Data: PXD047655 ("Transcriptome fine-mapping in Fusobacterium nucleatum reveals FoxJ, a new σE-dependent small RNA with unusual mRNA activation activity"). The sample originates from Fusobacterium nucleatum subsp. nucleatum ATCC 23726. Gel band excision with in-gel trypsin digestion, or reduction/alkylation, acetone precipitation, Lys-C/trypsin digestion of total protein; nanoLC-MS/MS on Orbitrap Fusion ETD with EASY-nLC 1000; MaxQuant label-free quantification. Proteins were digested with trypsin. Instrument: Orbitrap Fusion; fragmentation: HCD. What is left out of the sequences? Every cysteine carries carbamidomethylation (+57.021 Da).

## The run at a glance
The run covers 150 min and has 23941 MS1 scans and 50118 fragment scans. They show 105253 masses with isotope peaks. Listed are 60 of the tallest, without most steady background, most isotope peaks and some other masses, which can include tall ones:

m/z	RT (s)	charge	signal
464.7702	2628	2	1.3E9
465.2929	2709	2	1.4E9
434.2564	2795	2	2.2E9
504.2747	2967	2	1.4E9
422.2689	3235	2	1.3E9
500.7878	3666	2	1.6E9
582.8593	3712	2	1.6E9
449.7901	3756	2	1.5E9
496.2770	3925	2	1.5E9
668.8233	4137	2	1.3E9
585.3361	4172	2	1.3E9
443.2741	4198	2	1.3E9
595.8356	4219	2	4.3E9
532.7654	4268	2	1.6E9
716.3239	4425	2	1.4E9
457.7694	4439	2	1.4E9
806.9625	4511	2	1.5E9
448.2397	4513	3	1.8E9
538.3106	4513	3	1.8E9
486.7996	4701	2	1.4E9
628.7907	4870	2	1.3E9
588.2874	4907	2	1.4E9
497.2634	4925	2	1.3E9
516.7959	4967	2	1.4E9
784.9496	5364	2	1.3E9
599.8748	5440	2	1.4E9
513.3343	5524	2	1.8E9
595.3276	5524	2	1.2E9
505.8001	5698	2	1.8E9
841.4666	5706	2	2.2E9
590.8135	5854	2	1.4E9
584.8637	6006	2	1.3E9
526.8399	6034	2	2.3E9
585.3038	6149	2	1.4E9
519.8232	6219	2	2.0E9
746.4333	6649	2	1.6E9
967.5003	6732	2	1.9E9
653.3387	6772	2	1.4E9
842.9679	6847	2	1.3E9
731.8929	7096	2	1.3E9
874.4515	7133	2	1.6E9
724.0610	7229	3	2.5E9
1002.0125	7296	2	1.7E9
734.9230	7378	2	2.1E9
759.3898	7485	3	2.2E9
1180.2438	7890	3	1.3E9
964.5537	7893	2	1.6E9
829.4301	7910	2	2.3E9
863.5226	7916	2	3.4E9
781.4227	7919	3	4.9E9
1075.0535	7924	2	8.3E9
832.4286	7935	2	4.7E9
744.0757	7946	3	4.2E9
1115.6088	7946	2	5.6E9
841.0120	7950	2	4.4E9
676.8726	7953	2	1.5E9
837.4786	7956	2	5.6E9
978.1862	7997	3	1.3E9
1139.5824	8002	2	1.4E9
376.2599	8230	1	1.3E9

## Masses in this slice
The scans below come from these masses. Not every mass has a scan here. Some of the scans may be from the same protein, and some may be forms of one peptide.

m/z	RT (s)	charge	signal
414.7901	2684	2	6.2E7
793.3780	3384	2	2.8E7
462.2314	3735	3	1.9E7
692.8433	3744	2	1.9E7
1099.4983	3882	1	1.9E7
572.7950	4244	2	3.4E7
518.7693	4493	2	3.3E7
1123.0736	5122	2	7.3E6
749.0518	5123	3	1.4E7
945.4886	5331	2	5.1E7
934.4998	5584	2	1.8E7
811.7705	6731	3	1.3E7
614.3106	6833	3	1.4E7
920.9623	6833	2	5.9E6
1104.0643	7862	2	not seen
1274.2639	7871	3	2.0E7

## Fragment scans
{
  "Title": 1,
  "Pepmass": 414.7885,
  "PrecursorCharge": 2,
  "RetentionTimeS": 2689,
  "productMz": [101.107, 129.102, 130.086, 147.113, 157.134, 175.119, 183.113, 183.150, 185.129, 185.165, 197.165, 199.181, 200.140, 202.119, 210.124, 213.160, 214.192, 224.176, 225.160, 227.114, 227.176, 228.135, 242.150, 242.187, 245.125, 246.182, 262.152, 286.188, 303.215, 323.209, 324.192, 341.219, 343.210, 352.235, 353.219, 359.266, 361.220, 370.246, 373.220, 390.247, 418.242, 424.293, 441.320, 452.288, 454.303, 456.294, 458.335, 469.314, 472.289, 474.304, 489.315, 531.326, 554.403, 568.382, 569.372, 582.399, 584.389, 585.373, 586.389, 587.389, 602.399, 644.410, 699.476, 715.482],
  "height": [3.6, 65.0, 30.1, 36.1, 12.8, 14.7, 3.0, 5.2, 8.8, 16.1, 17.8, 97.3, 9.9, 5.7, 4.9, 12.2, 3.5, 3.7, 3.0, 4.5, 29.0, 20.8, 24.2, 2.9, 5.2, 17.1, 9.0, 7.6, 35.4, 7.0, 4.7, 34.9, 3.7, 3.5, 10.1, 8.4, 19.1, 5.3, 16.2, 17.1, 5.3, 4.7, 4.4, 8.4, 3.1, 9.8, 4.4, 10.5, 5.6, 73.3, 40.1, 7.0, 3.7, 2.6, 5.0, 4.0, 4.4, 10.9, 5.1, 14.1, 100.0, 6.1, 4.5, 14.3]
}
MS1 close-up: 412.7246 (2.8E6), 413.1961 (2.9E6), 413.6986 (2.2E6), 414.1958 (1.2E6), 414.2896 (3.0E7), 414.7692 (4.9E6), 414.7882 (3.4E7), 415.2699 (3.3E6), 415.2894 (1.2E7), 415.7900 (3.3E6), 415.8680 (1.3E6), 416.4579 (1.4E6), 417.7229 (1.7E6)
Peptide call: IILVSRK (confidence 99%)
Source protein: Pyridoxal-phosphate dependent protein (srpG2, D5RAF5)
Explained peaks: {"602.399": "y5", "199.181": "a2", "129.102": "y1-H2O", "489.315": "y4", "147.113": "y1", "303.215": "y2", "130.086": "y1-NH3", "227.176": "b2", "390.247": "y3", "373.220": "y3-NH3", "185.165": "LV-CO internal", "715.482": "y6", "213.160": "LV internal", "585.373": "y5-NH3", "456.294": "LVSR internal", "286.188": "y2-NH3", "472.289": "y4-NH3", "584.389": "y5-H2O", "343.210": "VSR internal", "101.107": "imm. K"}
Probable co-eluting peptide: KIQVIVK [z=2] - b2 242.187, y2 246.182, y3 359.266, b3 370.246, y4 458.335, b4 469.314, b5 582.399, y6 699.476

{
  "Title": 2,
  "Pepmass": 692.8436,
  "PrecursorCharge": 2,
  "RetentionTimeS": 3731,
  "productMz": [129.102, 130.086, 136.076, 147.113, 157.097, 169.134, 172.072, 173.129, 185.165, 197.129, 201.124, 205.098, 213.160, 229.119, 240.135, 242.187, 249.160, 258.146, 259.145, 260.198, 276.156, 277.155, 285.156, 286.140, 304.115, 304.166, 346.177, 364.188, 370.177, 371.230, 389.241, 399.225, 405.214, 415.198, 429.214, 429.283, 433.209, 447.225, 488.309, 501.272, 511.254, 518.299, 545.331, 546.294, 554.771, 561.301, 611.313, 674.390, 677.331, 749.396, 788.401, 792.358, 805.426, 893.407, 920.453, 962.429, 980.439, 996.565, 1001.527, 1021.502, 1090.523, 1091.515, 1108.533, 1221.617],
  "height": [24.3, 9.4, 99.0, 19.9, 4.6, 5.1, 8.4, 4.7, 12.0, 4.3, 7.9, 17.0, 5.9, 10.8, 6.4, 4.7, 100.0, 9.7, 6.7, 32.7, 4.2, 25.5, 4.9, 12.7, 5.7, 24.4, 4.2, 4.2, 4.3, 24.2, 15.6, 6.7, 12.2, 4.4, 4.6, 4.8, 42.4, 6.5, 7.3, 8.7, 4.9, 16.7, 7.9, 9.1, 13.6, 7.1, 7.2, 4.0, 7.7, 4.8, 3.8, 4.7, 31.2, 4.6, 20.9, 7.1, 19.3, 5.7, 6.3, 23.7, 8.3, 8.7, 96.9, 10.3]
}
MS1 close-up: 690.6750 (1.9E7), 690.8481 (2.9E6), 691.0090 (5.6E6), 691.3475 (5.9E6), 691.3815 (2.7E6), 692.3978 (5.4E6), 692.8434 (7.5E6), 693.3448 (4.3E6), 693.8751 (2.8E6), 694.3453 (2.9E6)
Peptide call: YLSTDLMREEK (confidence 99%)
Source protein: Pyridoxal-phosphate dependent protein (srpG2, D5RAF5)
Explained peaks: {"249.160": "a2", "136.076": "imm. Y", "1108.533": "y9", "805.426": "y6", "277.155": "b2", "129.102": "y1-H2O", "1021.502": "y8", "920.453": "y7", "147.113": "y1", "554.771": "y9++", "229.119": "DL internal", "1221.617": "y10", "258.146": "y2-H2O", "130.086": "y1-NH3", "1091.515": "b9-H2O", "1090.523": "y9-H2O", "201.124": "LS internal", "611.313": "y10++", "561.301": "y4", "259.145": "b2-H2O", "447.225": "b4-H2O", "304.115": "STD internal", "511.254": "y8++", "173.129": "LS-CO internal", "415.198": "REE internal", "276.156": "y2", "364.188": "b3", "346.177": "b3-H2O", "788.401": "y6-NH3"}

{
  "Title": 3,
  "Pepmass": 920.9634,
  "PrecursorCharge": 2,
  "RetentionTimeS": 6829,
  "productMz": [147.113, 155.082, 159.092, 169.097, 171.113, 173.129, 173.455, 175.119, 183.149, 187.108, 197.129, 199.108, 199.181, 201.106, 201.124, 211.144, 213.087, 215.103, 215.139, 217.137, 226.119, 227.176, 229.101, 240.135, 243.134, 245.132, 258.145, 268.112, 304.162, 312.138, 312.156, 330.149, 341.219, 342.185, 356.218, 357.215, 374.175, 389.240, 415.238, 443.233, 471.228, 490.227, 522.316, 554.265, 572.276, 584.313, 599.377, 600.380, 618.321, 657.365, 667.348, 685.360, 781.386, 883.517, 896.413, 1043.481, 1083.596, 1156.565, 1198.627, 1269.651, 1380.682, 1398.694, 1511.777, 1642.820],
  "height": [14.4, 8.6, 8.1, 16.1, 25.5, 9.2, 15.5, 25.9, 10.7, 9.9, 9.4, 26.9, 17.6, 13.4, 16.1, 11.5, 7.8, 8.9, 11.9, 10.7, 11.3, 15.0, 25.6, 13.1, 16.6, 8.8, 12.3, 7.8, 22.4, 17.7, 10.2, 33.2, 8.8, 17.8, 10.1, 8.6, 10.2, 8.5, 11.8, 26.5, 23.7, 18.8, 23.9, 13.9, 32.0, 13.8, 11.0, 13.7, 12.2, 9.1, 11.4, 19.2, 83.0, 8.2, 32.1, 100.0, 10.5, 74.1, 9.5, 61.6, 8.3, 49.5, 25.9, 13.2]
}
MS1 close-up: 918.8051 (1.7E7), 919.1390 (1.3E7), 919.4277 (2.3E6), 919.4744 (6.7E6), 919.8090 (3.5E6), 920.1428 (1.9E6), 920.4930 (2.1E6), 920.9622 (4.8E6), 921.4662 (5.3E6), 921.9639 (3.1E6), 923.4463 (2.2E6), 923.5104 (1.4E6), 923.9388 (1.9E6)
Peptide call: TPMLELIFDYKGEER (confidence 99%)
Source protein: Pyridoxal-phosphate dependent protein (srpG2, D5RAF5)
Explained peaks: {"1043.481": "y8", "781.386": "y6", "1156.565": "y9", "1269.651": "y10", "1398.694": "y11", "330.149": "b3", "896.413": "y7", "572.276": "b5", "199.108": "b2", "443.233": "b4", "1511.777": "y12", "175.119": "y1", "229.101": "PM internal", "171.113": "a2", "471.228": "PMLE internal", "304.162": "y2", "685.360": "b6", "490.227": "y4", "342.185": "PML internal", "312.138": "b3-H2O", "199.181": "LI-CO internal", "243.134": "LE internal", "227.176": "LI internal", "554.265": "b5-H2O", "584.313": "PMLEL internal", "201.106": "PM-CO internal", "1642.820": "y13", "618.321": "y5", "215.139": "LE-CO internal", "415.238": "a4", "667.348": "b6-H2O", "217.137": "ML-CO internal", "374.175": "MLE internal", "356.218": "LEL internal", "657.365": "a6", "245.132": "ML internal", "1380.682": "y11-H2O"}

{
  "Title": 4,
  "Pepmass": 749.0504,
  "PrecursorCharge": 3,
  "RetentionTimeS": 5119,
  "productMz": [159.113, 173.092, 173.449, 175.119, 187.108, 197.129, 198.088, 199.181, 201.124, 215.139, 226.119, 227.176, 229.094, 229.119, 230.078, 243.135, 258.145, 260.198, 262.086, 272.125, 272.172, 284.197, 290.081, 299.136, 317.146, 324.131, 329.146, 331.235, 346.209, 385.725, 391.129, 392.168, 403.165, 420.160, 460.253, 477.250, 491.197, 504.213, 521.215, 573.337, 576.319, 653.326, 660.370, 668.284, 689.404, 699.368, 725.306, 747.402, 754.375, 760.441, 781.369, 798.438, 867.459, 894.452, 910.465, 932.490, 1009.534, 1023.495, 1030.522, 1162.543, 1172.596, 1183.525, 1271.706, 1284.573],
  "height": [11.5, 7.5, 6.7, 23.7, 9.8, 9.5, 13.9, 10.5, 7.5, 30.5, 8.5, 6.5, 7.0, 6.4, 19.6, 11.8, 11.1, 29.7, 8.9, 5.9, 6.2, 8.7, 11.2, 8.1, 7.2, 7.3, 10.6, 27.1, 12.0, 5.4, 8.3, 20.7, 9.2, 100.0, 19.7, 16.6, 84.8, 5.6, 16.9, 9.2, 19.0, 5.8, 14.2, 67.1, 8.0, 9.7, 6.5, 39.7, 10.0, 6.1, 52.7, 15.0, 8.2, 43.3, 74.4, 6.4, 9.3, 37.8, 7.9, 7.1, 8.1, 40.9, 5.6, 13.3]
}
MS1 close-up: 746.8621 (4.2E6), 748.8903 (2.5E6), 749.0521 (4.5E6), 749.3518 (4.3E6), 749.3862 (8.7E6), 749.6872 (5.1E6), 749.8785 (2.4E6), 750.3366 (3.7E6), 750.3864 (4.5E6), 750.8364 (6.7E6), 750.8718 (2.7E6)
Peptide call: LDKLDNVVSVDDGDAIVMAQK (confidence 90%)
Source protein: Pyridoxal-phosphate dependent protein (srpG2, D5RAF5)
Explained peaks: {"576.319": "y5", "477.250": "y4", "798.438": "b7", "346.209": "y3", "258.145": "y2-NH3", "699.368": "b6", "689.404": "y6", "201.124": "a2", "1162.543": "y11", "229.119": "b2", "932.490": "y9", "760.441": "y7"}
Probable co-eluting peptide: ELMDKYDNNNVYSSLGLDR [z=3] - y1 175.119, b2 243.135, y4 460.253, y5 573.337, y6 660.370, y7 747.402, y8 910.465, y9 1009.534

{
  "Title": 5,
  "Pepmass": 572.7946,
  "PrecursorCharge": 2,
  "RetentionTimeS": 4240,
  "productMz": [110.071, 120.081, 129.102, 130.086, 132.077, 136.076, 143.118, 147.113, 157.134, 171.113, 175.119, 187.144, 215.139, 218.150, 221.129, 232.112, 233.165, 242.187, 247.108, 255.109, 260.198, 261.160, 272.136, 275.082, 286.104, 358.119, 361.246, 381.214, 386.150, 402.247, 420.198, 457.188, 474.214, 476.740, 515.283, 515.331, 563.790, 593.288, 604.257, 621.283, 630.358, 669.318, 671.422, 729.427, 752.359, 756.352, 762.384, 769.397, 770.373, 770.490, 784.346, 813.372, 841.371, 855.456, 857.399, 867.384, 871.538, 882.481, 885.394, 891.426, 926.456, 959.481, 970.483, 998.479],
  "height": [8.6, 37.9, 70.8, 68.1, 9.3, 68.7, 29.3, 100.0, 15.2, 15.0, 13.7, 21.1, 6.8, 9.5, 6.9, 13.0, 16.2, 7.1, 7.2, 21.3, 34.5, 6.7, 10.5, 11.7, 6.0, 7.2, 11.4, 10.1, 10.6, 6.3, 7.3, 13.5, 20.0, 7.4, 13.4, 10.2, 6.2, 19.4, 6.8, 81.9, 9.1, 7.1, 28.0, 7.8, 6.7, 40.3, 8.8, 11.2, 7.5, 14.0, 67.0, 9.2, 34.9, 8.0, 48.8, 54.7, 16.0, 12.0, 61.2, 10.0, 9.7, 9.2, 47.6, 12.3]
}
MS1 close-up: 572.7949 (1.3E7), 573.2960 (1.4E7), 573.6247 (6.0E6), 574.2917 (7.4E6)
Peptide call: DRMAFYTLK (confidence 99%)
Source protein: Pyridoxal-phosphate dependent protein (srpG2, D5RAF5)
Explained peaks: {"147.113": "y1", "621.283": "b5", "129.102": "y1-H2O", "136.076": "imm. Y", "130.086": "y1-NH3", "784.346": "b6", "885.394": "b7", "867.384": "b7-H2O", "857.399": "a7", "970.483": "a8", "756.352": "a6", "120.081": "imm. F", "260.198": "y2", "255.109": "b2-NH3", "187.144": "TL-CO internal", "474.214": "b4", "593.288": "a5", "457.188": "b4-NH3", "515.283": "y8++", "998.479": "b8", "361.246": "y3", "386.150": "b3-NH3", "272.136": "b2", "242.187": "y2-H2O", "604.257": "b5-NH3", "215.139": "TL internal", "563.790": "precursor-H2O++"}

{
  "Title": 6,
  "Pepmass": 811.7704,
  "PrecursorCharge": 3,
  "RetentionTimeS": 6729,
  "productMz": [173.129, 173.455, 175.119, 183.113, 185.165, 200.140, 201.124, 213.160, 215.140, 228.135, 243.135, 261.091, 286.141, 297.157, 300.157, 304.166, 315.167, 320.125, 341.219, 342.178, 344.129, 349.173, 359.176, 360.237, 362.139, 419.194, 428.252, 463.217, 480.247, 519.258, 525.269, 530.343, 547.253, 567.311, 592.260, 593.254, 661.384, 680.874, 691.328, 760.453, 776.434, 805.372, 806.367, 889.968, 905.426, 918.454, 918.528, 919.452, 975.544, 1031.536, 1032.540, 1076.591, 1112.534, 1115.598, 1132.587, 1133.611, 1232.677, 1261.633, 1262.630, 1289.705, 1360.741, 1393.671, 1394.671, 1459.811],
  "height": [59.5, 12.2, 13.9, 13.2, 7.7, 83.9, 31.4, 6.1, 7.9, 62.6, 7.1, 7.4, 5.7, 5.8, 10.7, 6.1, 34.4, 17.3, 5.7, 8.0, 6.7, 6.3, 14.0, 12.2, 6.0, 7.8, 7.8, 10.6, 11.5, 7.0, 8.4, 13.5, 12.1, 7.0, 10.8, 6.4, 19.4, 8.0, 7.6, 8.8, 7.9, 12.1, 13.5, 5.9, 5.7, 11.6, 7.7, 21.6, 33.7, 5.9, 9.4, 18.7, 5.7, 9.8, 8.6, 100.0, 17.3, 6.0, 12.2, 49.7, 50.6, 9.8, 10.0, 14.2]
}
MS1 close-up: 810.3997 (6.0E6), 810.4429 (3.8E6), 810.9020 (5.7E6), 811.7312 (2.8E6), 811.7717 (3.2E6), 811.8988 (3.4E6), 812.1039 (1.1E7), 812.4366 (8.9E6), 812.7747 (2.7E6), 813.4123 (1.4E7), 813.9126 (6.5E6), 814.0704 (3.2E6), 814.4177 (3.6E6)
Peptide call: SLNLNIDGFVAGVGTGGTVMGIGKR (confidence 99%)
Source protein: Pyridoxal-phosphate dependent protein (srpG2, D5RAF5)
Explained peaks: {"1133.611": "y12", "200.140": "LN-CO internal", "228.135": "LN internal", "173.129": "a2", "1360.741": "y15", "1289.705": "y14", "315.167": "b3", "975.544": "y10", "201.124": "b2", "661.384": "y6", "1076.591": "y11", "320.125": "DGF internal", "1232.677": "y13", "1459.811": "y16", "359.176": "MGIG internal", "175.119": "y1", "530.343": "y5", "183.113": "b2-H2O", "360.237": "y3", "1115.598": "y12-H2O", "760.453": "y7", "525.269": "b5-NH3", "680.874": "y15++", "342.178": "NLN internal", "419.194": "DGFV internal", "428.252": "b4", "918.528": "y9", "567.311": "y12++", "304.166": "GFV internal", "889.968": "y19++", "297.157": "b3-H2O", "341.219": "LNL internal", "286.141": "IDG internal"}

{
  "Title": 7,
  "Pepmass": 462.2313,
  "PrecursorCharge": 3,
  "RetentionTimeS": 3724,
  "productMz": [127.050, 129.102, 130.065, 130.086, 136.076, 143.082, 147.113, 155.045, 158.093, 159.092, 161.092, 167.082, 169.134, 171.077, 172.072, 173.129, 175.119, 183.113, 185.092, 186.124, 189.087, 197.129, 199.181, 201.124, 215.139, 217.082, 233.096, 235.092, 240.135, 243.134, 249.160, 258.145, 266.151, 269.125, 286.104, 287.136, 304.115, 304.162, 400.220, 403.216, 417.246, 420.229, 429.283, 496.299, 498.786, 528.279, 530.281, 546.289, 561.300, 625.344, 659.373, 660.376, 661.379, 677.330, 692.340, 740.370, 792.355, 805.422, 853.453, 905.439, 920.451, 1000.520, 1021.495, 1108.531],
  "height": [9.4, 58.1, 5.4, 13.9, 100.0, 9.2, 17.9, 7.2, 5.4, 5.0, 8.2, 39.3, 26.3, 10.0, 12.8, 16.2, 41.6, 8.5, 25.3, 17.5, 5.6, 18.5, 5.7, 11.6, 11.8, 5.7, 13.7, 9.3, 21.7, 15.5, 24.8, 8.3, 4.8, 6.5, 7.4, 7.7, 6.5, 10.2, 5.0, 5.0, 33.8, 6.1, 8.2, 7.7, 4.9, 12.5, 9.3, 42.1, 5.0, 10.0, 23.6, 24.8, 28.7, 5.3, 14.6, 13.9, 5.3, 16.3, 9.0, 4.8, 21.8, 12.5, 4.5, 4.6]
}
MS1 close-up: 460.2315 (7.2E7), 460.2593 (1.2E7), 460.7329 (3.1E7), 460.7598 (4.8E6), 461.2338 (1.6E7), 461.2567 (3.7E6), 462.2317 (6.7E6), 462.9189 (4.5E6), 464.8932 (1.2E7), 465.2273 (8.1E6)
The same neutral mass as scan 2, in a different charge state and at about the same time. Recurring here: that scan's y1, y4, y6, y7, y8 and y9.
Peptide call: YLSTDLMREEK (confidence 99%)
Source protein: Pyridoxal-phosphate dependent protein (srpG2, D5RAF5)
Explained peaks: {"136.076": "imm. Y", "129.102": "y1-H2O", "249.160": "a2", "920.451": "y7", "147.113": "y1", "805.422": "y6", "692.340": "y5", "130.086": "y1-NH3", "258.145": "y2-H2O", "286.104": "STD-H2O internal", "304.115": "STD internal", "403.216": "y6++", "561.300": "y4", "1108.531": "y9", "1021.495": "y8"}

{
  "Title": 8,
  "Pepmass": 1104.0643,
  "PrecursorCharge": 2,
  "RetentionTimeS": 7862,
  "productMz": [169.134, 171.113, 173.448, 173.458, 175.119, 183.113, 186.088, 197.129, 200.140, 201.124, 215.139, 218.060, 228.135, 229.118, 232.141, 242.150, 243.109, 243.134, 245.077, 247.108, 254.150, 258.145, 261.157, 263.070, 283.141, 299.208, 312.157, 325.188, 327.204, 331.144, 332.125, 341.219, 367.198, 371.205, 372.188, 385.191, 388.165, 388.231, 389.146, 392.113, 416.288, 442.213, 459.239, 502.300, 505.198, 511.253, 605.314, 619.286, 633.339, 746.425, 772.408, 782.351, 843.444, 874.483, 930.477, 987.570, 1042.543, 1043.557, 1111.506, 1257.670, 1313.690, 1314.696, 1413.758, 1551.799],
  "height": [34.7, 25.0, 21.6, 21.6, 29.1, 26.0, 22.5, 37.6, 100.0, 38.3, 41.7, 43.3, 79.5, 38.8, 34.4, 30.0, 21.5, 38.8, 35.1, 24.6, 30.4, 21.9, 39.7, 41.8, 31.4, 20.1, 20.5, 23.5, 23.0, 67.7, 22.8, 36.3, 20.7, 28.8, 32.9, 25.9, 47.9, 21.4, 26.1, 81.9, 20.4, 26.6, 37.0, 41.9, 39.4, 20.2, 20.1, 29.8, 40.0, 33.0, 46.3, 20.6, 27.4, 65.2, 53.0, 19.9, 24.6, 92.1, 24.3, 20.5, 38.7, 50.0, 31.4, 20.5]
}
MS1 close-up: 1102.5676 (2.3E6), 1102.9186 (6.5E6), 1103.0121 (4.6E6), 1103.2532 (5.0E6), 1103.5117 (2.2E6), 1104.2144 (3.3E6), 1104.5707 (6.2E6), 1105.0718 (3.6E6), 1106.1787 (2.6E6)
Peptide call: CGLGVGISSGANFIGALMLQNK (confidence 90%)
Source protein: Pyridoxal-phosphate dependent protein (srpG2, D5RAF5)
Explained peaks: {"331.144": "b3", "874.483": "y8", "388.165": "b4", "218.060": "b2", "502.300": "y4", "633.339": "y5", "261.157": "y2", "746.425": "y6", "372.188": "y3-NH3", "242.150": "IGA internal", "371.205": "y3-H2O", "327.204": "GLGV internal", "258.145": "GIS internal", "243.109": "GAN internal", "987.570": "y9"}
Probable co-eluting peptide: NILEETKVDPANIDEVIVGNVLSAGQAQGVGR [z=3] - y1 175.119, b2 228.135, y2 232.141, b3 341.219, y4 388.231, y8 772.408, y9 843.444, y10 930.477, b9 1042.543, y11 1043.557, y14 1313.690

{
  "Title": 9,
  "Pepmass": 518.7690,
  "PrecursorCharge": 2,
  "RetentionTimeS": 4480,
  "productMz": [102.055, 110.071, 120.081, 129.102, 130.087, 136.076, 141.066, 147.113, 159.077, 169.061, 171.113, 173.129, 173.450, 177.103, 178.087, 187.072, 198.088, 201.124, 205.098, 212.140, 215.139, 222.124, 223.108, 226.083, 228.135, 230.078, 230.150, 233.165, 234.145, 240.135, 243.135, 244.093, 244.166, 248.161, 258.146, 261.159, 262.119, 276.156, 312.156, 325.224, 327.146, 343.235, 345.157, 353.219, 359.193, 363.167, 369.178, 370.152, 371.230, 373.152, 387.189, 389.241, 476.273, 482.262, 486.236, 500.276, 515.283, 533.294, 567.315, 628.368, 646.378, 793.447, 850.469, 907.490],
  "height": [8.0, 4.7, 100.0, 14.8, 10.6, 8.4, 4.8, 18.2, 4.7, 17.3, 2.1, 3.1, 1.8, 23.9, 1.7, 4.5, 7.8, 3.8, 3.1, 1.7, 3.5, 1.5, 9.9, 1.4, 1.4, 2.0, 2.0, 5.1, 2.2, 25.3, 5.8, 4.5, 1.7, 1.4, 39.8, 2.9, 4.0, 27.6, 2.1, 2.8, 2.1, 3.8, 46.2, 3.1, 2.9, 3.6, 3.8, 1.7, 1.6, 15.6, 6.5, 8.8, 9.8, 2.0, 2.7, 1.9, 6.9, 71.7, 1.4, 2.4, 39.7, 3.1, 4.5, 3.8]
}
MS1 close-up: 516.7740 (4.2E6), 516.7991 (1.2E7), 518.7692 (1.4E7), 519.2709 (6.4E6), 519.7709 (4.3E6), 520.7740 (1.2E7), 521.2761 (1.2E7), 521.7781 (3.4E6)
Peptide call: EGGFLGSIEK (confidence 99%)
Source protein: Pyridoxal-phosphate dependent protein (srpG2, D5RAF5)
Explained peaks: {"120.081": "imm. F", "533.294": "y5", "258.146": "y2-H2O", "646.378": "y6", "276.156": "y2", "177.103": "GF-CO internal", "147.113": "y1", "169.061": "b2-H2O", "373.152": "b4-H2O", "129.102": "y1-H2O", "130.087": "y1-NH3", "476.273": "y4", "389.241": "y3", "102.055": "a1", "515.283": "y5-H2O", "387.189": "GSIE internal", "243.135": "IE internal", "233.165": "FL-CO internal", "159.077": "a2", "850.469": "y8", "187.072": "b2", "244.093": "b3", "262.119": "GGF internal", "201.124": "SI internal", "907.490": "y9", "215.139": "IE-CO internal", "173.129": "SI-CO internal", "793.447": "y7", "205.098": "GF internal", "261.159": "FL internal", "486.236": "b5-H2O", "628.368": "y6-H2O", "171.113": "LG internal", "371.230": "y3-H2O", "226.083": "b3-H2O"}

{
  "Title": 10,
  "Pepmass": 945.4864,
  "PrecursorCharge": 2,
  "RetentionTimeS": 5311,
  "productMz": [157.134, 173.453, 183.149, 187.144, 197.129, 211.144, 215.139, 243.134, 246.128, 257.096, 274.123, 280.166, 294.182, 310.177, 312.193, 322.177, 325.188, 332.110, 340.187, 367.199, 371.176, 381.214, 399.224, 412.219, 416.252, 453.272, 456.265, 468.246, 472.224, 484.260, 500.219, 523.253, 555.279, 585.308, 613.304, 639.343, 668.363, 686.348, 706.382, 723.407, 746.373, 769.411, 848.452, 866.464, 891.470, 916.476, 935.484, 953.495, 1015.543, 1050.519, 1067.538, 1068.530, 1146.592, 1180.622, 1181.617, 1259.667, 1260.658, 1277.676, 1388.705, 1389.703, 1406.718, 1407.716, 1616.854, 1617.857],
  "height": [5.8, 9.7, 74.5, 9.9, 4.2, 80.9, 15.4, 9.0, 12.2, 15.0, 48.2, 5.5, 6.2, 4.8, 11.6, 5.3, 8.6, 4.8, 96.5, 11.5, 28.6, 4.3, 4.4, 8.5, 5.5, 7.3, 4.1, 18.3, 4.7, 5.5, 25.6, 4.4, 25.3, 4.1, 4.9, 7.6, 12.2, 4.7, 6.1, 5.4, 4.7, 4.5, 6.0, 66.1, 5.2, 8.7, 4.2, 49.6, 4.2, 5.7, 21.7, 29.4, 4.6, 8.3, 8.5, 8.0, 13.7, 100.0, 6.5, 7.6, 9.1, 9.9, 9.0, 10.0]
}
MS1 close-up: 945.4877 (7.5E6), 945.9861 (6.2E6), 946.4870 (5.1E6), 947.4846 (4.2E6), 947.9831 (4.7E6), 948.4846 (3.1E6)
Peptide call: ICPLEPLNSPTLSTGYK (confidence 99%)
Source protein: Pyridoxal-phosphate dependent protein (srpG2, D5RAF5)
Explained peaks: {"1277.676": "y12", "340.187": "PLE internal", "211.144": "PL internal", "183.149": "PL-CO internal", "866.464": "y8", "953.495": "y9", "274.123": "b2", "371.176": "b3", "500.219": "CPLE internal", "555.279": "y5", "1067.538": "y10", "468.246": "y4", "215.139": "TL internal", "1260.658": "y12-NH3", "246.128": "a2", "668.363": "y6", "312.193": "PTL internal", "367.199": "y3", "1617.857": "y15 13C", "187.144": "TL-CO internal", "1407.716": "y13 13C", "1406.718": "y13", "243.134": "LE internal", "1616.854": "y15", "325.188": "PLN internal", "412.219": "PLNS internal", "1181.617": "y11 13C", "1180.622": "y11", "1259.667": "y12-H2O", "639.343": "y12++", "1389.703": "y13-NH3", "453.272": "LEPL internal", "1388.705": "y13-H2O", "294.182": "PTL-H2O internal", "848.452": "y8-H2O", "1050.519": "y10-NH3", "484.260": "b4", "322.177": "PLE-H2O internal", "613.304": "b5", "310.177": "y2", "769.411": "y7", "399.224": "SPTL internal", "935.484": "y9-H2O", "197.129": "TL-H2O internal", "456.265": "a4", "585.308": "a5"}

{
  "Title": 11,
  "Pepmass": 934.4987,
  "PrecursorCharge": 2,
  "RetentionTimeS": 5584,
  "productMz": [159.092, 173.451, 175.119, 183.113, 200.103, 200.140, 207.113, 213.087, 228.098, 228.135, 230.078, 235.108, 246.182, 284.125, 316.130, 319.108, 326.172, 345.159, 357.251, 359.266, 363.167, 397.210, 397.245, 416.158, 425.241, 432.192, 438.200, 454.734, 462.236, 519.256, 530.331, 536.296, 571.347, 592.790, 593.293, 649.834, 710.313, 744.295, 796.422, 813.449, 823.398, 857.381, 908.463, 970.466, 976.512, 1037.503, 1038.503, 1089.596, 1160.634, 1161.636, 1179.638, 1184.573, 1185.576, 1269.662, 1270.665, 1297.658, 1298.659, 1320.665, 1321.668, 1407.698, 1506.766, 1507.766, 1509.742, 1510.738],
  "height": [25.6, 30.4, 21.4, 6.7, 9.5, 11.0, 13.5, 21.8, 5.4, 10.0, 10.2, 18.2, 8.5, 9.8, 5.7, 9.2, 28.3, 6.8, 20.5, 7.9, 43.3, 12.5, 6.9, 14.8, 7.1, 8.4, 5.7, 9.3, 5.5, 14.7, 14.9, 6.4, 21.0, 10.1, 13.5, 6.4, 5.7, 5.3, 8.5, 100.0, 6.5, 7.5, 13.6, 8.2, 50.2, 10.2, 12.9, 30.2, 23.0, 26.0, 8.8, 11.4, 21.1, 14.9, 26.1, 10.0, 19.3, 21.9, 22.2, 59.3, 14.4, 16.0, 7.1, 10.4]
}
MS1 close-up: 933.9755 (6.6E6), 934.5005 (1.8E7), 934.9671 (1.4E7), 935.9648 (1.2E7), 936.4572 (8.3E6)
Peptide call: HRIEGISDEFIPDLVK (confidence 90%)
Source protein: Pyridoxal-phosphate dependent protein (srpG2, D5RAF5)
Explained peaks: {"571.347": "y5", "1269.662": "a11", "519.256": "b9++", "908.463": "b8", "593.293": "b10++ 13C", "1038.503": "b9 13C", "1184.573": "b10", "1510.738": "b13 13C", "1037.503": "b9", "592.790": "b10++", "1297.658": "b11", "454.734": "b8++", "246.182": "y2", "359.266": "y3", "1509.742": "b13", "536.296": "b4"}

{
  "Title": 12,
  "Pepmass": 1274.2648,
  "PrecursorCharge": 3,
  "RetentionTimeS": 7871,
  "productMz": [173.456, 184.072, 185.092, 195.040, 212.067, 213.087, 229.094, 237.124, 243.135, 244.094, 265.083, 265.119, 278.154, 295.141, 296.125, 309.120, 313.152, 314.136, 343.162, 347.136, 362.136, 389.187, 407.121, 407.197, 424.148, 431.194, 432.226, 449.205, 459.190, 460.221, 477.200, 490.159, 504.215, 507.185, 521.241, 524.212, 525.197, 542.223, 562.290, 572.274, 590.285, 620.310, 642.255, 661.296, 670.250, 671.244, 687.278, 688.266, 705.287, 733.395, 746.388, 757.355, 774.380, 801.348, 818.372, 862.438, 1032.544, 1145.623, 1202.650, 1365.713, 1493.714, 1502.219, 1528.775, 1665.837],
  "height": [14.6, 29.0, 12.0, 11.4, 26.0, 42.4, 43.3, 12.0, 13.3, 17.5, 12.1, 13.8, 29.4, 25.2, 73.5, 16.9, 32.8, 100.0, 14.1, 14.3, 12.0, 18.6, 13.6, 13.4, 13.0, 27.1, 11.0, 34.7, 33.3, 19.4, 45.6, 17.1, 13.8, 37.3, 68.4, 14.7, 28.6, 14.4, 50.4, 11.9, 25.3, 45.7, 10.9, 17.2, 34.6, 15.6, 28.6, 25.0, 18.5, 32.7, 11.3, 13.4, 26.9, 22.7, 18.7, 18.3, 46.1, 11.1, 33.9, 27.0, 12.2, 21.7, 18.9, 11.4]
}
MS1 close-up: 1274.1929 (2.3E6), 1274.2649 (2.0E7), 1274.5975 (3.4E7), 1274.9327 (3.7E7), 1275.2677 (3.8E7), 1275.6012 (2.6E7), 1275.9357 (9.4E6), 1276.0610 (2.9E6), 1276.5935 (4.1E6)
Peptide call: NNPDTYLPSQFSNLYNSEAHYYGIGLEIVNEMK (confidence 99%)
Source protein: Pyridoxal-phosphate dependent protein (srpG2, D5RAF5)
Explained peaks: {"314.136": "PDT internal", "296.125": "PDT-H2O internal", "521.241": "y4", "1032.544": "y9", "620.310": "y5", "477.200": "PDTY internal", "229.094": "b2", "213.087": "PD internal", "1202.650": "y11", "313.152": "PSQ internal", "733.395": "y6", "278.154": "y2", "525.197": "b5-NH3", "687.278": "b6-H2O", "1365.713": "y12", "212.067": "b2-NH3", "590.285": "PDTYL internal", "295.141": "PSQ-H2O internal", "688.266": "b6-NH3", "801.348": "b7-NH3", "1502.219": "y26++", "460.221": "PSQF internal", "1528.775": "y13", "818.372": "b7", "389.187": "y3-H2O", "705.287": "b6", "862.438": "y7", "244.094": "NE internal", "661.296": "PSQFSN internal", "309.120": "b3-NH3", "524.212": "b5-H2O", "542.223": "b5", "343.162": "VNE internal", "504.215": "y4-NH3", "265.119": "TY internal", "407.197": "y3", "243.135": "LE internal", "424.148": "b4-NH3", "1493.714": "y26-NH3++", "185.092": "PS internal", "237.124": "TY-CO internal", "1665.837": "y14", "1145.623": "y10"}

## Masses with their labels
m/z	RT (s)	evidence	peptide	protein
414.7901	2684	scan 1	IILVSRK	srpG2
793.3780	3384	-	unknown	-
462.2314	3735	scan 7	YLSTDLMREEK	srpG2
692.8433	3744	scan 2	YLSTDLMREEK	srpG2
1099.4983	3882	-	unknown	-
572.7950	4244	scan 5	DRMAFYTLK	srpG2
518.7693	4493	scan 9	EGGFLGSIEK	srpG2
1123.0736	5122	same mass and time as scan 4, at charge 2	LDKLDNVVSVDDGDAIVMAQK	srpG2
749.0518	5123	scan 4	LDKLDNVVSVDDGDAIVMAQK	srpG2
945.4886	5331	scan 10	ICPLEPLNSPTLSTGYK	srpG2
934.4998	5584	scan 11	HRIEGISDEFIPDLVK	srpG2
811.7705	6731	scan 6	SLNLNIDGFVAGVGTGGTVMGIGKR	srpG2
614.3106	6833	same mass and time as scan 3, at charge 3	TPMLELIFDYKGEER	srpG2
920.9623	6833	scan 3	TPMLELIFDYKGEER	srpG2
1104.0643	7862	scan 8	CGLGVGISSGANFIGALMLQNK	srpG2
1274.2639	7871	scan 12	NNPDTYLPSQFSNLYNSEAHYYGIGLEIVNEMK	srpG2

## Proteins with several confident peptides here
- Scans 1, 2, 3, 4, 5, 6, 7, 8, 9, 10, 11 and 12: 11 peptides of Pyridoxal-phosphate dependent protein (srpG2, D5RAF5). These scans cover residues 16-30, 47-55, 115-131, 138-195, 205-221, 225-261, 265-286 and 304-314 of its 336 residues.